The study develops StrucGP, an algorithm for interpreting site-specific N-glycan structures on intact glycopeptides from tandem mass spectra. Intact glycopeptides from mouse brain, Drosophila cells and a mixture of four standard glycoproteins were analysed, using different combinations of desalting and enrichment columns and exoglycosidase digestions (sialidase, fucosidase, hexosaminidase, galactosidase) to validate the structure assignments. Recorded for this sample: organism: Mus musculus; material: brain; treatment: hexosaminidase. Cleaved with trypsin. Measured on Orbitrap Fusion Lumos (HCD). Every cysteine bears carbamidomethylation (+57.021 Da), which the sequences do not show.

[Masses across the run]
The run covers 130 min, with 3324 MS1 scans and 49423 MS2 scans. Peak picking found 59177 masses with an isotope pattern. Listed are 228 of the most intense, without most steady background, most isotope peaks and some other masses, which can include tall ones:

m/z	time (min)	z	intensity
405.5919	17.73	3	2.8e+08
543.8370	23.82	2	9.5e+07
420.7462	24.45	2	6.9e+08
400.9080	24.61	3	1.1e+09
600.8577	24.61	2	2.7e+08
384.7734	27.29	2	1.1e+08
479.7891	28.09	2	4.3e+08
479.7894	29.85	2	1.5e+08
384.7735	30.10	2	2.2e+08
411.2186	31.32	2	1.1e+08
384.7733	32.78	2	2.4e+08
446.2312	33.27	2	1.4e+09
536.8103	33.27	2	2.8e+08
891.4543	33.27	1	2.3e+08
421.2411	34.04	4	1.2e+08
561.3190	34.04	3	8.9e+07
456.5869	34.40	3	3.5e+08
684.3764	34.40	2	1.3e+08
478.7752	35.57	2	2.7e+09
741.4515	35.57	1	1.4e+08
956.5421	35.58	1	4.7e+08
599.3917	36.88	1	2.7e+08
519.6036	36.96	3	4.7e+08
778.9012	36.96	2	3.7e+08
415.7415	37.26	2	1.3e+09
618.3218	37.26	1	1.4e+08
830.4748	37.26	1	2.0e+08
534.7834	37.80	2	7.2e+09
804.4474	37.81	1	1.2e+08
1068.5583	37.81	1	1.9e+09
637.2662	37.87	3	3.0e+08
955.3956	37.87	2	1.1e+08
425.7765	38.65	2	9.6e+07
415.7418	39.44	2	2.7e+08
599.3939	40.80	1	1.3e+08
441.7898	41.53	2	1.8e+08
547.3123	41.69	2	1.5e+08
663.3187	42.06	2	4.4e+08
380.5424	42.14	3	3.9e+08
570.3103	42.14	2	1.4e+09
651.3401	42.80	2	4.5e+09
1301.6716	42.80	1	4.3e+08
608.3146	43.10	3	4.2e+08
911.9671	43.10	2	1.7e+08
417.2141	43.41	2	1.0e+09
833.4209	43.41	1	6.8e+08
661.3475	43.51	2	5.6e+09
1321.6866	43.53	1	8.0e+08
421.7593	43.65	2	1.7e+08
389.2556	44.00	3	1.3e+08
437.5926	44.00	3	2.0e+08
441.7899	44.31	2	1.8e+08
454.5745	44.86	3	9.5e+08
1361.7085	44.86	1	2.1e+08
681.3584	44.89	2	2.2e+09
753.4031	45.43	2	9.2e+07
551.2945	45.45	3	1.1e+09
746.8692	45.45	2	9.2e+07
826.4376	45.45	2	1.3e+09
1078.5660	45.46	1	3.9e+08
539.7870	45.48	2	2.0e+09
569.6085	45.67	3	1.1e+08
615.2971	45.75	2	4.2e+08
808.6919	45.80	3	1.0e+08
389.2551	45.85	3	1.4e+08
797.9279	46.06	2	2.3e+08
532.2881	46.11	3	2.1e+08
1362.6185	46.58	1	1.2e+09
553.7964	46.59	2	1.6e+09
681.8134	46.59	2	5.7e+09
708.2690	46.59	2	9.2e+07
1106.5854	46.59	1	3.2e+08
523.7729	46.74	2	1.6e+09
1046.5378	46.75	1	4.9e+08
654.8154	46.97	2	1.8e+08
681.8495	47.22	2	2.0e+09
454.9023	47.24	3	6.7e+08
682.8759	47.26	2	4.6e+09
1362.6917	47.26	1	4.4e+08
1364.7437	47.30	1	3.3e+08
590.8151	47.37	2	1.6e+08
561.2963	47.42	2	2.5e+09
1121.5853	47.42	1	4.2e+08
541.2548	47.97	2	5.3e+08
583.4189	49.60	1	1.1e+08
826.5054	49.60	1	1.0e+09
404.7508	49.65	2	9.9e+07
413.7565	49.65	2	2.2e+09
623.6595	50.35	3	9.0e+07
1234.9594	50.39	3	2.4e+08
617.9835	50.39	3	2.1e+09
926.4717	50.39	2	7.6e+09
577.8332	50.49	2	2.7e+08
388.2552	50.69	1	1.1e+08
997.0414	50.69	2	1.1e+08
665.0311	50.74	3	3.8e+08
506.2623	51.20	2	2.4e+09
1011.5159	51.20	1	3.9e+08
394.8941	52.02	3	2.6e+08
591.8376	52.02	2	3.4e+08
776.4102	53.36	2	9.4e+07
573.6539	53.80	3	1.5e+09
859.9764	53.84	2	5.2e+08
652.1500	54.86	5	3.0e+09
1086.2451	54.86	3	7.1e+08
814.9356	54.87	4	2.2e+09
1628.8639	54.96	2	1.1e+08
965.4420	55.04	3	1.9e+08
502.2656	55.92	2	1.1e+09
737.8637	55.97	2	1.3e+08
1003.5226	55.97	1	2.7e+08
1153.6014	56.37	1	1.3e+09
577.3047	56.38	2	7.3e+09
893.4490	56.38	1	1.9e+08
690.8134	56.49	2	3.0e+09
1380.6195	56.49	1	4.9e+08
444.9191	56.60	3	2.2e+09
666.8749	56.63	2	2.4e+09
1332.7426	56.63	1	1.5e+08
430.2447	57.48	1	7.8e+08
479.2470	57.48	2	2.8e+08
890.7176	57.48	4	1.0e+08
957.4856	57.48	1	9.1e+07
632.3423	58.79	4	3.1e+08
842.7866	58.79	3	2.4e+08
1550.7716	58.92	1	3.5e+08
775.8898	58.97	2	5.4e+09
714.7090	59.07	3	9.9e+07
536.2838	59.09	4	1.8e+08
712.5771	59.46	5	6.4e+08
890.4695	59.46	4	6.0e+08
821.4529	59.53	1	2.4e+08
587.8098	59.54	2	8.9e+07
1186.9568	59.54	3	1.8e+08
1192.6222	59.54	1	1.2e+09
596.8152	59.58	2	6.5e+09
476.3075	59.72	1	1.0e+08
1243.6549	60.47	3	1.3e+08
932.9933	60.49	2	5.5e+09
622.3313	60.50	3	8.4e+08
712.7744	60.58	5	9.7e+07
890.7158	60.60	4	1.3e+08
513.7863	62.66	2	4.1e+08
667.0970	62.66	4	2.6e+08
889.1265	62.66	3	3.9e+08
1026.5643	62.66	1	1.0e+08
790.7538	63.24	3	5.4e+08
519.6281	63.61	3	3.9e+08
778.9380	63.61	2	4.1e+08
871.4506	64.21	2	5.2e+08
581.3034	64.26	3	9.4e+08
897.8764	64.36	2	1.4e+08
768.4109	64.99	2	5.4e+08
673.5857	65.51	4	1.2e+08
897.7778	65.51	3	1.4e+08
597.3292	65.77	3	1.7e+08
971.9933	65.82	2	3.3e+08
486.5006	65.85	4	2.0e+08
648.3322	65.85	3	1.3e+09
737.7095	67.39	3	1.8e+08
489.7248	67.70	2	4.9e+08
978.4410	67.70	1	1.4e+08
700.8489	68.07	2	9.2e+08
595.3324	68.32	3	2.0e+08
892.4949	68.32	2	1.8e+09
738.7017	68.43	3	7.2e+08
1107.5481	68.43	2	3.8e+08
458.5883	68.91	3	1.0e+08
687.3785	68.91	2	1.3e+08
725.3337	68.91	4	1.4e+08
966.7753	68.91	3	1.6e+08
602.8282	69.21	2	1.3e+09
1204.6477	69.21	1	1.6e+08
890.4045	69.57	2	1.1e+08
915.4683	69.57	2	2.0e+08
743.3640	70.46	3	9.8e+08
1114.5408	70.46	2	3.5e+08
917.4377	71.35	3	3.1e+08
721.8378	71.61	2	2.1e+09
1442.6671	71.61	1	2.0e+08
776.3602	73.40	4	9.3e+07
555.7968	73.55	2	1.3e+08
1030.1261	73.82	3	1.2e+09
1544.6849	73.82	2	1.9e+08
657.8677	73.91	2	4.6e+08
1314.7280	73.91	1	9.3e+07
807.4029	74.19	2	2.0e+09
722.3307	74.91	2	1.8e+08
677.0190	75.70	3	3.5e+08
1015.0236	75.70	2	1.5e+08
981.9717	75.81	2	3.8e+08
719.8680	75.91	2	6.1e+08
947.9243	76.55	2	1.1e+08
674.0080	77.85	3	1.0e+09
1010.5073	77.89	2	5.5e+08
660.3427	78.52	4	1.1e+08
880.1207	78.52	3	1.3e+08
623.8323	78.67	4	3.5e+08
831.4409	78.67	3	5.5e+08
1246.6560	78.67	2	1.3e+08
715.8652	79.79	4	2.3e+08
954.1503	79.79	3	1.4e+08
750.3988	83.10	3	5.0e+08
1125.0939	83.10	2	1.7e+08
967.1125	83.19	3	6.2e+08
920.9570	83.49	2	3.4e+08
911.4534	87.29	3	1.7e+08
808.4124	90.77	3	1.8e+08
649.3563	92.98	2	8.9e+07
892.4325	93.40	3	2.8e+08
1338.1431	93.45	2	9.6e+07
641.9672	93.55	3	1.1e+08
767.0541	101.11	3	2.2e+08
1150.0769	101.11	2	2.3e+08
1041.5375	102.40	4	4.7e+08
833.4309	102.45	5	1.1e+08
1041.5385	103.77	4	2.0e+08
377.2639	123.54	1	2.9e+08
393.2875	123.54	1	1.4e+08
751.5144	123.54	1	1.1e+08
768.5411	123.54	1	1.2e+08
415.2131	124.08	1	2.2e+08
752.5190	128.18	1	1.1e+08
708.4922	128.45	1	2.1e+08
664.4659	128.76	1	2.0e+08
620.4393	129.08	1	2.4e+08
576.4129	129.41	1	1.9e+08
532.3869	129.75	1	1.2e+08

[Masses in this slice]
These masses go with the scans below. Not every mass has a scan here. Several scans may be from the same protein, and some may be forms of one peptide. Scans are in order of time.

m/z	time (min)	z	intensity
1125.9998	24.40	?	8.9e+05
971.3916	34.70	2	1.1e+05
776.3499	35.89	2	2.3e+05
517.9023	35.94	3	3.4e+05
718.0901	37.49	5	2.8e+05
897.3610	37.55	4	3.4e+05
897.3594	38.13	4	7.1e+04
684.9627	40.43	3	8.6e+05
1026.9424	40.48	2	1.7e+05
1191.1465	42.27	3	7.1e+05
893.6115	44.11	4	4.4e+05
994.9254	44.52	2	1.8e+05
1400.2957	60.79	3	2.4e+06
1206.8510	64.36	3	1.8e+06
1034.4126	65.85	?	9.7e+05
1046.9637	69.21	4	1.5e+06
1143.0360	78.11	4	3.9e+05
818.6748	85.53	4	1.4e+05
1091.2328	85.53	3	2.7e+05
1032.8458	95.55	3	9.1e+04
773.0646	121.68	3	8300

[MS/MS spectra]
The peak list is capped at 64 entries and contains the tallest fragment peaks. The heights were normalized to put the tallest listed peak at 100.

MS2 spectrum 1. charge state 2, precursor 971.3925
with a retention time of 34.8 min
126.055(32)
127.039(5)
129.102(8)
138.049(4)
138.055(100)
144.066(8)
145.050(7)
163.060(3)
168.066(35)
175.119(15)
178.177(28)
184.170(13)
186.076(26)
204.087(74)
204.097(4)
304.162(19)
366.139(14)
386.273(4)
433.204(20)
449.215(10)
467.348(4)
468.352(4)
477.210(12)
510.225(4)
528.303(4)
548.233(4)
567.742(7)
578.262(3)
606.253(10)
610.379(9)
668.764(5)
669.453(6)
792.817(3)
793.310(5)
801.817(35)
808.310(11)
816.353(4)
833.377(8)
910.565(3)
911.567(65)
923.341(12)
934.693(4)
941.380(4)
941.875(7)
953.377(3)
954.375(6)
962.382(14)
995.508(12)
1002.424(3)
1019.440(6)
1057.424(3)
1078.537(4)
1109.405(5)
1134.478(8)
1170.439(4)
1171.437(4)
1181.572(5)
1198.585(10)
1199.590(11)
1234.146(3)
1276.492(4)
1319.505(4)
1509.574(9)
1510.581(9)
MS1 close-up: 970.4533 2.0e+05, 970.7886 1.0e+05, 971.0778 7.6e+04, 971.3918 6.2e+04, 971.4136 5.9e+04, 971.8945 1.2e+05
Peak labels:
y1	175.119
y2	304.162
y3	433.204
y4	548.233
y6	833.377
y8	1019.440
y8++	510.225
y9	1134.478
y9++	567.742
y11++	668.764
y13++	801.817
b4	477.210
b5	606.253
b7	808.310
b8	923.341
b10	1109.405
b13	1509.574
y6-NH3	816.353
y8-NH3	1002.424
y11-NH3	1319.505
y13-H2O++	792.817
y13-NH3++	793.310
a4	449.215
a5	578.262
p-H2O++	962.382
b13 iso1	1510.581
Proposed sequence: [Gln->pyro-Glu]-QLDHESDDADREDEER
Reliability: 0.99

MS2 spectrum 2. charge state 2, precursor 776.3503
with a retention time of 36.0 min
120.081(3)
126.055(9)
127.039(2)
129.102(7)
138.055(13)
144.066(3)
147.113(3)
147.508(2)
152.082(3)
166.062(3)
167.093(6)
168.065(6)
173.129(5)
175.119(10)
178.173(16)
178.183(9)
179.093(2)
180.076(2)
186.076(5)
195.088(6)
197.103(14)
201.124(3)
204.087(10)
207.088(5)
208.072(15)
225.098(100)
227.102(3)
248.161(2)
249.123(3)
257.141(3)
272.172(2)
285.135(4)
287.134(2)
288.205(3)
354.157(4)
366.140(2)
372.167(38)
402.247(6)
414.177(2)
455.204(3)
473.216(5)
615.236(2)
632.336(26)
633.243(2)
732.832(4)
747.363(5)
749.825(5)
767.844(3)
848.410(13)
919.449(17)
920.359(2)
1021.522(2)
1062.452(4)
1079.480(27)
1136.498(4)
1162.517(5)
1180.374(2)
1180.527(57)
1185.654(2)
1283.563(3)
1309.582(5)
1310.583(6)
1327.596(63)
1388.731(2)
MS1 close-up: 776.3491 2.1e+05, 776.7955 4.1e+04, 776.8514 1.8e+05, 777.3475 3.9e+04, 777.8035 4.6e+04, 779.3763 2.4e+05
Peak labels:
y1	175.119
y2	288.205
y3	402.247
y5	632.336
y6	747.363
y7	848.410
y8	919.449
y9	1079.480
y10	1180.527
y11	1327.596
y12++	732.832
b2	225.098
b3	372.167
b4	473.216
b5	633.243
b8	920.359
y9-NH3	1062.452
y10-H2O	1162.517
y11-H2O	1309.582
b2-H2O	207.088
b3-H2O	354.157
b4-H2O	455.204
b5-H2O	615.236
a2	197.103
FT internal	249.123
HF-CO internal	257.141
HF internal	285.135
F immonium	120.081
y11-H2O iso1	1310.583
Proposed sequence: SHFTCATDTENIR
Reliability: 0.99

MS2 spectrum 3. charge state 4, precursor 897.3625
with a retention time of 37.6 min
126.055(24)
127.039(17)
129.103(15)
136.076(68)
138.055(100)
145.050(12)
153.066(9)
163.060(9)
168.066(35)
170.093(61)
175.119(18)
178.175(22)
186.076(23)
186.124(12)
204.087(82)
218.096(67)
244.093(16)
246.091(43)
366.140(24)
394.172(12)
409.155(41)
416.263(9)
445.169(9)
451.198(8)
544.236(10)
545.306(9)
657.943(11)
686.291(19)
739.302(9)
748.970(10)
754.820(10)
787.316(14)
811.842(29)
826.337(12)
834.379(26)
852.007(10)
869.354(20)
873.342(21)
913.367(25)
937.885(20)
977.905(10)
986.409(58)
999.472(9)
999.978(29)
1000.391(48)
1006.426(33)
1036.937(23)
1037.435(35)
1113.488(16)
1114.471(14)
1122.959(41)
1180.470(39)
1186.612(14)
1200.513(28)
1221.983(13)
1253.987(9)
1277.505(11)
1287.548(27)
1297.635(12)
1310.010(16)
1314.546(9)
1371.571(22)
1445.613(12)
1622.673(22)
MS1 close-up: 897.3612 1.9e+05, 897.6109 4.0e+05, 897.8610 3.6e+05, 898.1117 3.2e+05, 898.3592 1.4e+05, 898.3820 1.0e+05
Peak labels:
y1	175.119
y3	416.263
y4	545.306
y6	834.379
y8	1006.426
y10	1200.513
y12	1314.546
y13	1371.571
y13++	686.291
y14++	754.820
y16	1622.673
y16++	811.842
y17++	869.354
y18++	937.885
y19++	986.409
y19+++	657.943
y20++	1036.937
y22++	1122.959
y22+++	748.970
y23++	1180.470
y23+++	787.316
y24++	1253.987
b2	246.091
b3	409.155
y19-NH3++	977.905
a2	218.096
EN internal	244.093
DTPH internal	451.198
Y immonium	136.076
y20++ iso1	1037.435
Proposed sequence: NMYSGGENVQM[Oxidation]N[Deamidated]GDTPHDGGHGGGGHGDCEELQR
Reliability: 0.99

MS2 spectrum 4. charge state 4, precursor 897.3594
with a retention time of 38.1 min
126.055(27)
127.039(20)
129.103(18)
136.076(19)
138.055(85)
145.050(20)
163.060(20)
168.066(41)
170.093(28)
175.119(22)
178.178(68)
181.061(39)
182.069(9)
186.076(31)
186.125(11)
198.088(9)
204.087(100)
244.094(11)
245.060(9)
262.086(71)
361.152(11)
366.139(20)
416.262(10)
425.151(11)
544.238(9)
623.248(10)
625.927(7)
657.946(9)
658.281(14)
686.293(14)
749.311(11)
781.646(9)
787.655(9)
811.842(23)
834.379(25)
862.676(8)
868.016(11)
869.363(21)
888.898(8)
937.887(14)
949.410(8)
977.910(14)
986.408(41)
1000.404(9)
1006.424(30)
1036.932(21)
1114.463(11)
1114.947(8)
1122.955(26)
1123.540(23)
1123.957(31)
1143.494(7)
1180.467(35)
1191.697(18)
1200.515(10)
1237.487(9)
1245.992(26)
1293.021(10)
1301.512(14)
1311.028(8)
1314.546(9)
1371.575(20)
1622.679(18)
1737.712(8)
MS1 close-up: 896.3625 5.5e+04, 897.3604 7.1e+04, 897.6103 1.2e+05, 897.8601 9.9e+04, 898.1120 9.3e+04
The same precursor as scan 3. A modification may sit on another residue here, which would move the fragments between the two sites. Recurring here: scan 3's y16++, y17++, y18++, y19++, y19+++, y20++, y22++ and y23++.
Peak labels:
y1	175.119
y3	416.262
y6	834.379
y7	949.410
y8	1006.424
y9	1143.494
y10	1200.515
y12	1314.546
y13	1371.575
y13++	686.293
y16	1622.679
y16++	811.842
y17	1737.712
y17++	869.363
y18++	937.887
y19++	986.408
y19+++	657.946
y20++	1036.932
y22++	1122.955
y23++	1180.467
y24++	1245.992
b2	262.086
b3	425.151
y19-NH3++	977.910
y22-NH3++	1114.463
y24-NH3++	1237.487
y25-NH3++	1301.512
b2-CH4SO	198.088
b2-NH3	245.060
b3-CH4SO	361.152
EN internal	244.094
Y immonium	136.076
y19+++ iso1	658.281
Proposed sequence: NM[Oxidation]YSGGENVQMN[Deamidated]GDTPHDGGHGGGGHGDCEELQR
Reliability: 0.90

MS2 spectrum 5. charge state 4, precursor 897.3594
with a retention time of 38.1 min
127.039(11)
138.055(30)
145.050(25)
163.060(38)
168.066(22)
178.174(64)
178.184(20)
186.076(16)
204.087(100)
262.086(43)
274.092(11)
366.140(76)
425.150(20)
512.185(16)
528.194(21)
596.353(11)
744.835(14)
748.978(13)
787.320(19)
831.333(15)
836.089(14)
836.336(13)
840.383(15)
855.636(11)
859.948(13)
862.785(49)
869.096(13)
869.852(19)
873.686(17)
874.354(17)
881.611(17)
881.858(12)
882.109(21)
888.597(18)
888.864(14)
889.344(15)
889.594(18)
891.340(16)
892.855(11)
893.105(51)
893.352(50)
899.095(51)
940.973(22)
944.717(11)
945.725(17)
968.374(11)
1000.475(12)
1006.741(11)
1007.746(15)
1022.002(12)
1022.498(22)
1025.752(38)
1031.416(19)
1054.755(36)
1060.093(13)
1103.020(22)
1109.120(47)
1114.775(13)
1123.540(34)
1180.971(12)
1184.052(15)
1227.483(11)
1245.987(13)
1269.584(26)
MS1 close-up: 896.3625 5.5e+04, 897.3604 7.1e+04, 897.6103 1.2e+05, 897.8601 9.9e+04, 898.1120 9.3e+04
Peak labels:
y22+++	748.978
y23+++	787.320
y24++	1245.987
y25+++	873.686
y27+++	944.717
y29+++	1006.741
y30+++	1025.752
y31+++	1054.755
y32+++	1109.120
b2	262.086
b3	425.150
b4	512.185
b9	968.374
b11	1227.483
p-H2O++++	892.855
p-NH3++++	893.105
p-NH3++++ iso1	893.352
Proposed sequence: NM[Oxidation]YSGGENVQMN[Deamidated]GDTPHDGGHGGGGHGDCEELQR
Reliability: 0.35
Also possible: NM[Oxidation]YSGGENVQMNGDTPHDGGHGGGGHGDCEELQ[Deamidated]R [0.30]
The fragments leave the site open.

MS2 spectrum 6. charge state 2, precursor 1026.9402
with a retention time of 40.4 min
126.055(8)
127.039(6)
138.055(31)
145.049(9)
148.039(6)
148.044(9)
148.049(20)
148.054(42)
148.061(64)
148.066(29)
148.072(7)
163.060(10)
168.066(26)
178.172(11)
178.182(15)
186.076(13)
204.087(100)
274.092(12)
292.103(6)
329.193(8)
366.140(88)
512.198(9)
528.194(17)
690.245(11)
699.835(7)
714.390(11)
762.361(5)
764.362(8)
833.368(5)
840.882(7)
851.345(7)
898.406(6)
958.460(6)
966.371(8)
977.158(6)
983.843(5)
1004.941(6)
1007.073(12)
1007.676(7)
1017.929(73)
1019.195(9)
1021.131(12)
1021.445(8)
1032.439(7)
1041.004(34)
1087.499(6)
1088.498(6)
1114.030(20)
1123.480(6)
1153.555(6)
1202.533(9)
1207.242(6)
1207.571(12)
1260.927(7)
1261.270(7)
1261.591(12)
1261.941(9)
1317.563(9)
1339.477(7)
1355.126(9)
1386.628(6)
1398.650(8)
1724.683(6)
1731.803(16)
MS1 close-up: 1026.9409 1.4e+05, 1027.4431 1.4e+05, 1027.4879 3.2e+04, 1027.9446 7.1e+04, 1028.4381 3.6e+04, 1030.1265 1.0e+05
Peak labels:
y3	329.193
y7	714.390
y9	958.460
y10	1087.499
y11	1202.533
y12	1317.563
y15++	833.368
b7	851.345
b8	966.371
b11	1339.477
b15	1724.683
p-H2O++	1017.929
y10 iso1	1088.498
Proposed sequence: EEEYGKDN[Deamidated]EEDTGLNPGR
Reliability: 0.85

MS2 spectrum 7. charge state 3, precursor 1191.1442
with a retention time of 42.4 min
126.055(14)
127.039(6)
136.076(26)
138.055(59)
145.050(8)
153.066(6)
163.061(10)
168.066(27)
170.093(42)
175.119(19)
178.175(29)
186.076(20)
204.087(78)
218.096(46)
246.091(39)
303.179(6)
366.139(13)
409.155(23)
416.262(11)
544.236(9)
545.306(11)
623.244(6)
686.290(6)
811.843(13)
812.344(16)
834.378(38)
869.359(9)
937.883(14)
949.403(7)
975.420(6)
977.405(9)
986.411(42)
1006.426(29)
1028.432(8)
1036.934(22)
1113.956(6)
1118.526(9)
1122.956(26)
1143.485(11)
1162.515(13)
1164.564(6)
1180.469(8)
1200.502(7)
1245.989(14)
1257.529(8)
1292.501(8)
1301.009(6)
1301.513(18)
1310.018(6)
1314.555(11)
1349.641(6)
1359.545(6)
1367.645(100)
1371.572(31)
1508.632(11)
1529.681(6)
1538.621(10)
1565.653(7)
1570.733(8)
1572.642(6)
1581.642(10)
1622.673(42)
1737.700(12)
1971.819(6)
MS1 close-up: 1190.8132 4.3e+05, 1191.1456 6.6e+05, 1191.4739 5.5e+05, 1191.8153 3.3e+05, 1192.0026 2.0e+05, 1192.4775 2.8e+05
Peak labels:
y1	175.119
y2	303.179
y3	416.262
y4	545.306
y6	834.378
y7	949.403
y8	1006.426
y9	1143.485
y10	1200.502
y11	1257.529
y12	1314.555
y13	1371.572
y13++	686.290
y14	1508.632
y15	1565.653
y16	1622.673
y16++	811.843
y17	1737.700
y17++	869.359
y18++	937.883
y19	1971.819
y19++	986.411
y20++	1036.934
y22++	1122.956
y23++	1180.469
y24++	1245.989
y25++	1310.018
y26++	1359.545
y31++	1581.642
b2	246.091
b3	409.155
y19-H2O++	977.405
y22-H2O++	1113.956
y25-H2O++	1301.009
y25-NH3++	1301.513
y31-H2O++	1572.642
a2	218.096
Y immonium	136.076
y16++ iso1	812.344
Proposed sequence: NMYSGGENVQMN[Deamidated]GDTPHDGGHGGGGHGDCEELQR at M+1
Reliability: 0.70
Also possible: NMYSGGEN[Deamidated]VQMN[Deamidated]GDTPHDGGHGGGGHGDCEELQR [0.15]
Either deamidation, or the instrument picked a heavier isotope.

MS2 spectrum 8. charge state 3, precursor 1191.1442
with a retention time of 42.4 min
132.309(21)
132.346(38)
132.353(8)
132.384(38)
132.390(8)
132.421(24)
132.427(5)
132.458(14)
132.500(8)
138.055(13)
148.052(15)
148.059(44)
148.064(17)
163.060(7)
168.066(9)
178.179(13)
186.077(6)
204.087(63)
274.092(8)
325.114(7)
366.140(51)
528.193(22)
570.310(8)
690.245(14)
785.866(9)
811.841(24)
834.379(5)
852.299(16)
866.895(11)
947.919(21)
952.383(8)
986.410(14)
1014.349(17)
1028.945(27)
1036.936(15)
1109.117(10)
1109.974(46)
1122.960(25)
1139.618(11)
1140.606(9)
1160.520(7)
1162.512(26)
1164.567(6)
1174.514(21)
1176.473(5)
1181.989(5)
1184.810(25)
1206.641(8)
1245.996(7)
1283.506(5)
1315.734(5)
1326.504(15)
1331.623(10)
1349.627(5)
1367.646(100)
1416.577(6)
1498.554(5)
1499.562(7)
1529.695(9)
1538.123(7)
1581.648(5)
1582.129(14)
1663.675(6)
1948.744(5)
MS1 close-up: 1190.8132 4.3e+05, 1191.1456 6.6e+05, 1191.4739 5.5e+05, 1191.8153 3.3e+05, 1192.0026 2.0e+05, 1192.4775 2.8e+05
Peak labels:
y6	834.379
y16++	811.841
y19++	986.410
y20++	1036.936
y22++	1122.960
y24++	1245.996
y27++	1416.577
y30++	1538.123
y31++	1581.648
y32+++	1109.117
b9	952.383
b12	1326.504
b14	1498.554
b18	1948.744
p-H2O+++	1184.810
b14 iso1	1499.562
Proposed sequence: NMYSGGENVQMN[Deamidated]GDTPHDGGHGGGGHGDCEELQR at M+1
Reliability: 0.90

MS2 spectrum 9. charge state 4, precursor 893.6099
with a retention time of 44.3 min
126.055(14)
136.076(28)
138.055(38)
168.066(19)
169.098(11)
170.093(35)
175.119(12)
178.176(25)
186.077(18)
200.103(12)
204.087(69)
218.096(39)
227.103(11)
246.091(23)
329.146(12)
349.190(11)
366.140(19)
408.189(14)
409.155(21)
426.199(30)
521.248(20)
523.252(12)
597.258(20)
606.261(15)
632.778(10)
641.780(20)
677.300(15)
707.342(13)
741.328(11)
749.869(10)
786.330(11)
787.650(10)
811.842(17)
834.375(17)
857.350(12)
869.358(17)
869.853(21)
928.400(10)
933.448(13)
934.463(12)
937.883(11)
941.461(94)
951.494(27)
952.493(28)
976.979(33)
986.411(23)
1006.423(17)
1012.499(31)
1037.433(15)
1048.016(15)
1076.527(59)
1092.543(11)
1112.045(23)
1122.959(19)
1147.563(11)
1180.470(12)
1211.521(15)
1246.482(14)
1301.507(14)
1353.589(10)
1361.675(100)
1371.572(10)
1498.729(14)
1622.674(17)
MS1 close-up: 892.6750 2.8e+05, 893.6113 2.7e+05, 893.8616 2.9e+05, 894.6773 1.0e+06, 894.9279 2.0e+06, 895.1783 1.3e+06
Peak labels:
y1	175.119
y6	834.375
y8	1006.423
y13	1371.572
y16	1622.674
y16++	811.842
y17++	869.358
y18++	937.883
y19++	986.411
y22++	1122.959
y23++	1180.470
b2	246.091
b3	409.155
y25-NH3++	1301.507
a2	218.096
Y immonium	136.076
y17++ iso1	869.853
Proposed sequence: NMYSGGENVQMN[Deamidated]GDTPHDGGHGGGGHGDCEELQR at M+1
Reliability: 0.50
Also possible: NMYSGGEN[Deamidated]VQMN[Deamidated]GDTPHDGGHGGGGHGDCEELQR [0.20]; NMYSGGENVQ[Deamidated]MN[Deamidated]GDTPHDGGHGGGGHGDCEELQR [0.10]

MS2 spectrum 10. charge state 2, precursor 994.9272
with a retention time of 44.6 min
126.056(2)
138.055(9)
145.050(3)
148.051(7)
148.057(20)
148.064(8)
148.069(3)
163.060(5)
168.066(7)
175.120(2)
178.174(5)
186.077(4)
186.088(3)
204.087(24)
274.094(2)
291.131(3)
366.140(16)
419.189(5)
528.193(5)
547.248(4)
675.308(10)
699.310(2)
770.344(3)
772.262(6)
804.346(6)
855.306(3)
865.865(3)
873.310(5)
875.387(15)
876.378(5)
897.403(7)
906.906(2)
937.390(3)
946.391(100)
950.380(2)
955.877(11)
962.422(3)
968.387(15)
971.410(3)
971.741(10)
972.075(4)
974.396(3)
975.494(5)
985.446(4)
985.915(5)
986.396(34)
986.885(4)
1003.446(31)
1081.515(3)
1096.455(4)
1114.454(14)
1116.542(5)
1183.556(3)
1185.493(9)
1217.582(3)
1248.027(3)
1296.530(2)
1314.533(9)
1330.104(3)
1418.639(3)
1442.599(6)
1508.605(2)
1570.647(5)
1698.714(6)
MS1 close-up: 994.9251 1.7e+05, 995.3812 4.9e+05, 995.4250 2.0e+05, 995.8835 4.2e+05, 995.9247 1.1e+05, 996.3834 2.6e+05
Peak labels:
y3	291.131
y4	419.189
y5	547.248
y6	675.308
y7	804.346
y8	875.387
y9	1003.446
y10	1116.542
y11	1217.582
b5	528.193
b7	772.262
b8	873.310
b9	986.396
b10	1114.454
b11	1185.493
b12	1314.533
b13	1442.599
b14	1570.647
b15	1698.714
y9-H2O	985.446
b8-H2O	855.306
b9-H2O	968.387
b10-H2O	1096.455
b12-H2O	1296.530
p-H2O++	985.915
QG internal	186.088
Proposed sequence: GPEEDDETIQAEQQQGQS
Reliability: 0.99

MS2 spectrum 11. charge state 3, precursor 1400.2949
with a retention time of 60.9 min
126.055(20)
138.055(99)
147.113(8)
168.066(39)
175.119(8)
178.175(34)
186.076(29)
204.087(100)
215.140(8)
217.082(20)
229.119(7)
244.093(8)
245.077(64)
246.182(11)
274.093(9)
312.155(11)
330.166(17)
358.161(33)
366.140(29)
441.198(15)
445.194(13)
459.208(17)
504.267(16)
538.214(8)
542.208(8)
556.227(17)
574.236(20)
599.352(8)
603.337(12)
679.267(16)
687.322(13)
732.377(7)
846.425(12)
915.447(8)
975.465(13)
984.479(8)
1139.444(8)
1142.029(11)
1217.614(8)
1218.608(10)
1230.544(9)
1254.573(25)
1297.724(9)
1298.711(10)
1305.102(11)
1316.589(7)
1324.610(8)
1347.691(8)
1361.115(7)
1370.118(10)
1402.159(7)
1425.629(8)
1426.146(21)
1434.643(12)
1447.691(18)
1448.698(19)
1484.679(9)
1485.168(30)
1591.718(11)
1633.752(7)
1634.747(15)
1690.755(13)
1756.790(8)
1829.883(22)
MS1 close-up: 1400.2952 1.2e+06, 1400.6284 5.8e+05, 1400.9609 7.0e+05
Peak labels:
y1	147.113
y2	246.182
y4	504.267
y5	603.337
y6	732.377
y7	846.425
y8	975.465
y10	1217.614
y12	1447.691
y14	1633.752
y16	1829.883
y16++	915.447
y22++	1254.573
y23++	1305.102
y26++	1484.679
y29++	1634.747
b2	245.077
b3	358.161
b4	459.208
b5	574.236
b6	687.322
b11	1230.544
y24-NH3++	1361.115
y25-NH3++	1425.629
b4-H2O	441.198
b5-H2O	556.227
a2	217.082
a3	330.166
LT internal	215.140
DL internal	229.119
DQ internal	244.093
TDLD internal	445.194
PEGEE internal	542.208
PEGEEH internal	679.267
y10 iso1	1218.608
y12 iso1	1448.698
Proposed sequence: DELTDLDQSNVTEETPEGEEHPVADTENKENEVEEVK at M+1
Reliability: 0.50

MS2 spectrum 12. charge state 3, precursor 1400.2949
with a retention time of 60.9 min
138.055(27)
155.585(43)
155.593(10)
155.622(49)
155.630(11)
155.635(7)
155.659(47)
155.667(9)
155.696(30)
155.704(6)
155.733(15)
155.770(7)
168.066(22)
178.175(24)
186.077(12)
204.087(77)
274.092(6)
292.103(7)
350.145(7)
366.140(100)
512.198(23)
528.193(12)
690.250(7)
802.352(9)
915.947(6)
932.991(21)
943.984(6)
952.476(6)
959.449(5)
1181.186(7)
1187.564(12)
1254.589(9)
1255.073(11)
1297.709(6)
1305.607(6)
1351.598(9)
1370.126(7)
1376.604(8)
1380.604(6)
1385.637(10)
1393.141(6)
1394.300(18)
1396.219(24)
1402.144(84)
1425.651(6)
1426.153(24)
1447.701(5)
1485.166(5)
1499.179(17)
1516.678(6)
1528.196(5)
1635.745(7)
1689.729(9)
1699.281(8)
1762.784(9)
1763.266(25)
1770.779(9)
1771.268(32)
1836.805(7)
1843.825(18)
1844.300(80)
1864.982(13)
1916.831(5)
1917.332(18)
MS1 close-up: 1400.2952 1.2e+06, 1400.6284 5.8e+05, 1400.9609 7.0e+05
Peak labels: -
Proposed sequence: unknown

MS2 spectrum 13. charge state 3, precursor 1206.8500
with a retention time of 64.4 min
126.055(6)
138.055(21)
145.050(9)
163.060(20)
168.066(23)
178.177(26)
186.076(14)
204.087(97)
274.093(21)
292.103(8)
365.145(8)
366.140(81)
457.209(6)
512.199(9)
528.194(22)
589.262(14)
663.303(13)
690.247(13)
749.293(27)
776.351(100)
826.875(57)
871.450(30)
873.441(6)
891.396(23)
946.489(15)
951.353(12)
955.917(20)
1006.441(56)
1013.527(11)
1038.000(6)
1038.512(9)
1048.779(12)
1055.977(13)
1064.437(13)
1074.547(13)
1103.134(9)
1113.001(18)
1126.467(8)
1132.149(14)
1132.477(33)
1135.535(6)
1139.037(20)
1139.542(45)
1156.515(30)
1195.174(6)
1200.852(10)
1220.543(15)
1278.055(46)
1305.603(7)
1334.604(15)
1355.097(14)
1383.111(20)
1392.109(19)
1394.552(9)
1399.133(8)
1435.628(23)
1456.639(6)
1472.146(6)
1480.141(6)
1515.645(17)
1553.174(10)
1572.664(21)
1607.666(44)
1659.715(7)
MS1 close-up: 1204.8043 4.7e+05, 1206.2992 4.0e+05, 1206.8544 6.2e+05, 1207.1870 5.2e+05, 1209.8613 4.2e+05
Peak labels:
y10	1139.542
y12++	663.303
y14++	776.351
y15++	826.875
y16++	891.396
y17++	955.917
y18++	1006.441
y19++	1055.977
y20++	1113.001
y21++	1156.515
y22++	1220.543
y23++	1278.055
y24++	1334.604
y25++	1392.109
y26++	1435.628
y27++	1515.645
y28++	1572.664
y29+++	1103.134
y30+++	1132.149
b5	589.262
b6	749.293
b8	951.353
b9	1064.437
b12	1394.552
b14	1607.666
y25-H2O++	1383.111
b4-H2O	457.209
p-H2O+++	1200.852
SYN internal	365.145
y30+++ iso1	1132.477
Proposed sequence: [Gln->pyro-Glu]-QISYNCSDLDQSNVTEETPEGEEHPVADTENK
Reliability: 0.99

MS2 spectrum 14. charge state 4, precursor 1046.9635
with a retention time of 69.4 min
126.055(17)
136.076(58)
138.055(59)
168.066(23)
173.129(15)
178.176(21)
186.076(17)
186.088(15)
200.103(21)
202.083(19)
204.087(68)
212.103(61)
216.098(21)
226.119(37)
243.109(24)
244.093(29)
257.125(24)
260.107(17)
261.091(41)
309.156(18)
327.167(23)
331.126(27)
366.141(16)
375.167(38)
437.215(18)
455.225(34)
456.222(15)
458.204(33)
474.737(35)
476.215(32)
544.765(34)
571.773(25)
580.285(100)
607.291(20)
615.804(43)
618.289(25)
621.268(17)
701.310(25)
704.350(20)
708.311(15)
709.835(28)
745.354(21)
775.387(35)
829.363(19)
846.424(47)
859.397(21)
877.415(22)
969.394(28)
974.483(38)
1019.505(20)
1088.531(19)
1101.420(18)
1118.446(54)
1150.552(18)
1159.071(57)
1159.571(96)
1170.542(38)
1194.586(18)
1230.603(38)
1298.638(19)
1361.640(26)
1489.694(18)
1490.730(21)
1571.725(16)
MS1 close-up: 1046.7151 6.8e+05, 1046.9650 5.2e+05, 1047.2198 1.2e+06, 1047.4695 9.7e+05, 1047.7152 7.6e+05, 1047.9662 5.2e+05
Peak labels: -
Proposed sequence: no confident match

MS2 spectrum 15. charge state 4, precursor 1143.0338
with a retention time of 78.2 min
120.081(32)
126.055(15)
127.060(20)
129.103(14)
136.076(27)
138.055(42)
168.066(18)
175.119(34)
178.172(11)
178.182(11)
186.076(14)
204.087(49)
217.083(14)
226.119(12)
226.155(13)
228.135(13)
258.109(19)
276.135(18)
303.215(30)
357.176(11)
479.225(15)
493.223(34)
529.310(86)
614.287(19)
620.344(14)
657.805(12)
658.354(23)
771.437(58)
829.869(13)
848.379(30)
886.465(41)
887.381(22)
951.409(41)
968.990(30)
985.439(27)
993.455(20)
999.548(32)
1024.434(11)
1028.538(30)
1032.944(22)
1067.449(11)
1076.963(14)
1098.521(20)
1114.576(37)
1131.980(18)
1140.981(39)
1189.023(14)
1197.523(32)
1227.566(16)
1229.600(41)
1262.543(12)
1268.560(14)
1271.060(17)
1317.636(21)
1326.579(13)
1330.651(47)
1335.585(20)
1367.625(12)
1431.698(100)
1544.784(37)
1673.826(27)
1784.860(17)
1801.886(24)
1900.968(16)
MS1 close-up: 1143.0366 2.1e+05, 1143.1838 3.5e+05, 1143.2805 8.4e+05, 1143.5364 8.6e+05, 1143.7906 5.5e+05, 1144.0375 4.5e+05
Peak labels:
y1	175.119
y2	303.215
y4	529.310
y5	658.354
y6	771.437
y7	886.465
y8	999.548
y9	1114.576
y10	1229.600
y11	1330.651
y12	1431.698
y13	1544.784
y14	1673.826
y15	1801.886
y16	1900.968
b2	226.155
b7	848.379
b8	985.439
b8++	493.223
b9	1098.521
b10	1227.566
b10++	614.287
b11++	657.805
b14++	829.869
b15++	887.381
b16++	951.409
b17++	1032.944
b19++	1140.981
b20++	1197.523
b21++	1271.060
y15-NH3	1784.860
b17-NH3++	1024.434
b18-H2O++	1067.449
b19-H2O++	1131.980
b21-NH3++	1262.543
b22-NH3++	1326.579
ES internal	217.083
PQ internal	226.119
QV internal	228.135
QE internal	258.109
FQ internal	276.135
VQE internal	357.176
F immonium	120.081
Y immonium	136.076
Proposed sequence: KPQSYEDHIESQSEDQYSELFQVQEITTDDIDLEPEKR
Reliability: 0.99

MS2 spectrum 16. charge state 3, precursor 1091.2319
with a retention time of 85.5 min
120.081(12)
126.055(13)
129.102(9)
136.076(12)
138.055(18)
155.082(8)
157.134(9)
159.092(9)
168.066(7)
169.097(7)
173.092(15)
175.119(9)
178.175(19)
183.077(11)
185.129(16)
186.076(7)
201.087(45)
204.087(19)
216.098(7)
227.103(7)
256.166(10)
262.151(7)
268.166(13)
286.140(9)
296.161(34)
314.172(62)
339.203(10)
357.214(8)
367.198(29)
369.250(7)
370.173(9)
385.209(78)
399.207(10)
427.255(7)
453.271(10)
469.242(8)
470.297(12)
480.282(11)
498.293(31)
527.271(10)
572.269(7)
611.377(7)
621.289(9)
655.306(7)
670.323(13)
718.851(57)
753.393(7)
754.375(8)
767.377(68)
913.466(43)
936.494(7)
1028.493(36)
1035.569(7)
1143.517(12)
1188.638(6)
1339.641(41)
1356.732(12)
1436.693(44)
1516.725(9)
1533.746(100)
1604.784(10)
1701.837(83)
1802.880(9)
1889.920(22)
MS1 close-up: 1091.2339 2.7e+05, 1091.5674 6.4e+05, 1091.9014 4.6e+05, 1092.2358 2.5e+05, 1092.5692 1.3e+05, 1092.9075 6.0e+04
Peak labels:
y1	175.119
y2	262.151
y3	399.207
y4	527.271
y7	913.466
y8	1028.493
y9	1143.517
y9++	572.269
y11	1339.641
y11++	670.323
y12	1436.693
y12++	718.851
y13	1533.746
y13++	767.377
y14	1604.784
y15	1701.837
y16	1802.880
y17	1889.920
b2	201.087
b3	314.172
b4	385.209
b5	498.293
b6	611.377
y13-NH3	1516.725
b2-H2O	183.077
b3-H2O	296.161
b4-H2O	367.198
b5-H2O	480.282
a2	173.092
a4	357.214
a5	470.297
AL-CO internal	157.134
PA internal	169.097
AL internal	185.129
NT internal	216.098
ALA internal	256.166
IGD internal	286.140
ALAI internal	369.250
PPPVDD internal	621.289
W immonium	159.092
Proposed sequence: EALAIIGDINTATVSTPAPPPVDDSWLQHSR
Reliability: 0.99

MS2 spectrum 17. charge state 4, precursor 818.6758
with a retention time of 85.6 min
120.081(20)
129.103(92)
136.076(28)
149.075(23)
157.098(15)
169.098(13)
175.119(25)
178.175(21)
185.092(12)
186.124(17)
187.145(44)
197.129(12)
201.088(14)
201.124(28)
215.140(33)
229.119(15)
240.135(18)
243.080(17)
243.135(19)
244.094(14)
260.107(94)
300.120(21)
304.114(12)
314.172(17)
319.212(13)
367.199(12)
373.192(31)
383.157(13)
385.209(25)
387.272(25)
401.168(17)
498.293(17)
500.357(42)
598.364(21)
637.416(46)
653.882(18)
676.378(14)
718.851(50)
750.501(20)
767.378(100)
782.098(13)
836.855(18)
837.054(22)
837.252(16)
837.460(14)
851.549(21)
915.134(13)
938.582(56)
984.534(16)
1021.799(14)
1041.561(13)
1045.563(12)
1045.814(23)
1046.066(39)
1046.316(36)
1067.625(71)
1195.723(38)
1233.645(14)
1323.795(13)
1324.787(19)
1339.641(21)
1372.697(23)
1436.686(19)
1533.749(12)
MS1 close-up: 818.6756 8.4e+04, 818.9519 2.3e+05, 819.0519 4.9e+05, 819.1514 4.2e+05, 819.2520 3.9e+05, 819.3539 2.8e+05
The same neutral mass as scan 16, at another charge and at about the same time. Shared peaks include scan 16's b4, b5, y1, y11, y12, y12++, y13 and y13++.
Peak labels:
y1	175.119
y11	1339.641
y12	1436.686
y12++	718.851
y13	1533.749
y13++	767.378
b2	201.088
b3	314.172
b4	385.209
b5	498.293
b4-H2O	367.199
Proposed sequence: EALAIIGDINTATVSTPAPPPVDDSWLQHSR
Reliability: 0.90

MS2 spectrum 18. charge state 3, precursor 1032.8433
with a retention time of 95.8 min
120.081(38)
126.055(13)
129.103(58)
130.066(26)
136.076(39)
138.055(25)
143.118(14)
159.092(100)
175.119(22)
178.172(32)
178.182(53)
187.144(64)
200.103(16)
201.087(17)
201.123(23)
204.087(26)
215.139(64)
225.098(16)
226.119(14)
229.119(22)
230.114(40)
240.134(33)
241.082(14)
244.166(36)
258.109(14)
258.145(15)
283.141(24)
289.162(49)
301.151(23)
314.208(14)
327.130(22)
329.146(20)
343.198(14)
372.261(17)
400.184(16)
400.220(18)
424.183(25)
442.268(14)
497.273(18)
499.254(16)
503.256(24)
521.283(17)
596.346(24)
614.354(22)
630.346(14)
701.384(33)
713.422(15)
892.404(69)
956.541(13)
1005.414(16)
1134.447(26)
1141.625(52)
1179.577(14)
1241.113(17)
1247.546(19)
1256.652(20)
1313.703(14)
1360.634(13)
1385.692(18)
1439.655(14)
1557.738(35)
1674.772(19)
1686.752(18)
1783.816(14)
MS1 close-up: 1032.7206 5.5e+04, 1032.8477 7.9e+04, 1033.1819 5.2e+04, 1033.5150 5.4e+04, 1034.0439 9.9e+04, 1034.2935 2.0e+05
Peak labels:
y1	175.119
y2	289.162
y4	503.256
y8	1005.414
y9	1134.447
y10	1247.546
y11	1360.634
y15	1686.752
y16	1783.816
y16++	892.404
b12	1313.703
PGGD internal	327.130
VDN internal	329.146
PPGGD internal	424.183
SIQL internal	442.268
W immonium	159.092
Proposed sequence: LLTATDSIQLWAPPGGDILEEEEDVDNR
Reliability: 0.90

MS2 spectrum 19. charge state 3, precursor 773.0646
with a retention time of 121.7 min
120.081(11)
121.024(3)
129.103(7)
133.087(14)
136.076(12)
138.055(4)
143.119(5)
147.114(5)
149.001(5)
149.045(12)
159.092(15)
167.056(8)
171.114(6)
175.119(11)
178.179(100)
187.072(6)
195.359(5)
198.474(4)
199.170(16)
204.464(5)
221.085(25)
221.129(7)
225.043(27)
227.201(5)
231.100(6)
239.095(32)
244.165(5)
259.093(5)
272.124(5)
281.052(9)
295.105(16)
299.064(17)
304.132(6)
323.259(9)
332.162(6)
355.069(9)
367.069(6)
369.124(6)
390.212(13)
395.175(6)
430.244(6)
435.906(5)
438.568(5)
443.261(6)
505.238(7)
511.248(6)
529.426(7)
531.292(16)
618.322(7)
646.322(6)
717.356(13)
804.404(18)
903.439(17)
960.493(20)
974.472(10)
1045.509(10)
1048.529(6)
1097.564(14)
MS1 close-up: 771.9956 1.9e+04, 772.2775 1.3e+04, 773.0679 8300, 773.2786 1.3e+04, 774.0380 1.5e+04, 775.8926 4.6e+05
Peak labels: -
Proposed sequence: unidentified

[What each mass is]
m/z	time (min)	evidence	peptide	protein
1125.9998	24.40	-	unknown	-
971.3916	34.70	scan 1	[Gln->pyro-Glu]-QLDHESDDADREDEER	Dmxl2
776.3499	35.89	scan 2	SHFTCATDTENIR	Gna11 (or a close relative)
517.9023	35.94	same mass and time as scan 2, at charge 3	SHFTCATDTENIR	Gna11 (or a close relative)
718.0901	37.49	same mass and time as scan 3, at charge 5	NMYSGGENVQM[Oxidation]N[Deamidated]GDTPHDGGHGGGGHGDCEELQR	Slc4a4
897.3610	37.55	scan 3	NMYSGGENVQM[Oxidation]N[Deamidated]GDTPHDGGHGGGGHGDCEELQR	Slc4a4
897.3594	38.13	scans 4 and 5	NM[Oxidation]YSGGENVQMN[Deamidated]GDTPHDGGHGGGGHGDCEELQR	Slc4a4
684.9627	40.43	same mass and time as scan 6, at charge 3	EEEYGKDN[Deamidated]EEDTGLNPGR	Ptprz1
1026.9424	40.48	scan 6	EEEYGKDN[Deamidated]EEDTGLNPGR	Ptprz1
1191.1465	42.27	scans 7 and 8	NMYSGGENVQMN[Deamidated]GDTPHDGGHGGGGHGDCEELQR at M+1	Slc4a4
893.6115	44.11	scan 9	NMYSGGENVQMN[Deamidated]GDTPHDGGHGGGGHGDCEELQR at M+1 (modification uncertain)	Slc4a4
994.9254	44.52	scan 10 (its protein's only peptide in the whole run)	GPEEDDETIQAEQQQGQS	Ecsit (rests on one peptide)
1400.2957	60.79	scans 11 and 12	DELTDLDQSNVTEETPEGEEHPVADTENKENEVEEVK at M+1 (only a guess)	a variant or close relative of Serbp1, if the peptide is right
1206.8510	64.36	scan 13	[Gln->pyro-Glu]-QISYNCSDLDQSNVTEETPEGEEHPVADTENK	Serbp1
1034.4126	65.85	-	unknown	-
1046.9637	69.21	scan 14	unknown	-
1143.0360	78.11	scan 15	KPQSYEDHIESQSEDQYSELFQVQEITTDDIDLEPEKR	Dmxl2
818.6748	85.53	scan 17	EALAIIGDINTATVSTPAPPPVDDSWLQHSR	Dnm3
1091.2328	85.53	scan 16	EALAIIGDINTATVSTPAPPPVDDSWLQHSR	Dnm3
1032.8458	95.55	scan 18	LLTATDSIQLWAPPGGDILEEEEDVDNR	Dmxl2
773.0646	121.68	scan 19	unknown	-

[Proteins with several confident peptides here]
- Scans 1, 15 and 18: 3 peptides of DmX-like protein 2 (Dmxl2, Q8BPN8). These scans cover residues 125-152, 418-433 and 1451-1488 of its 3032 residues.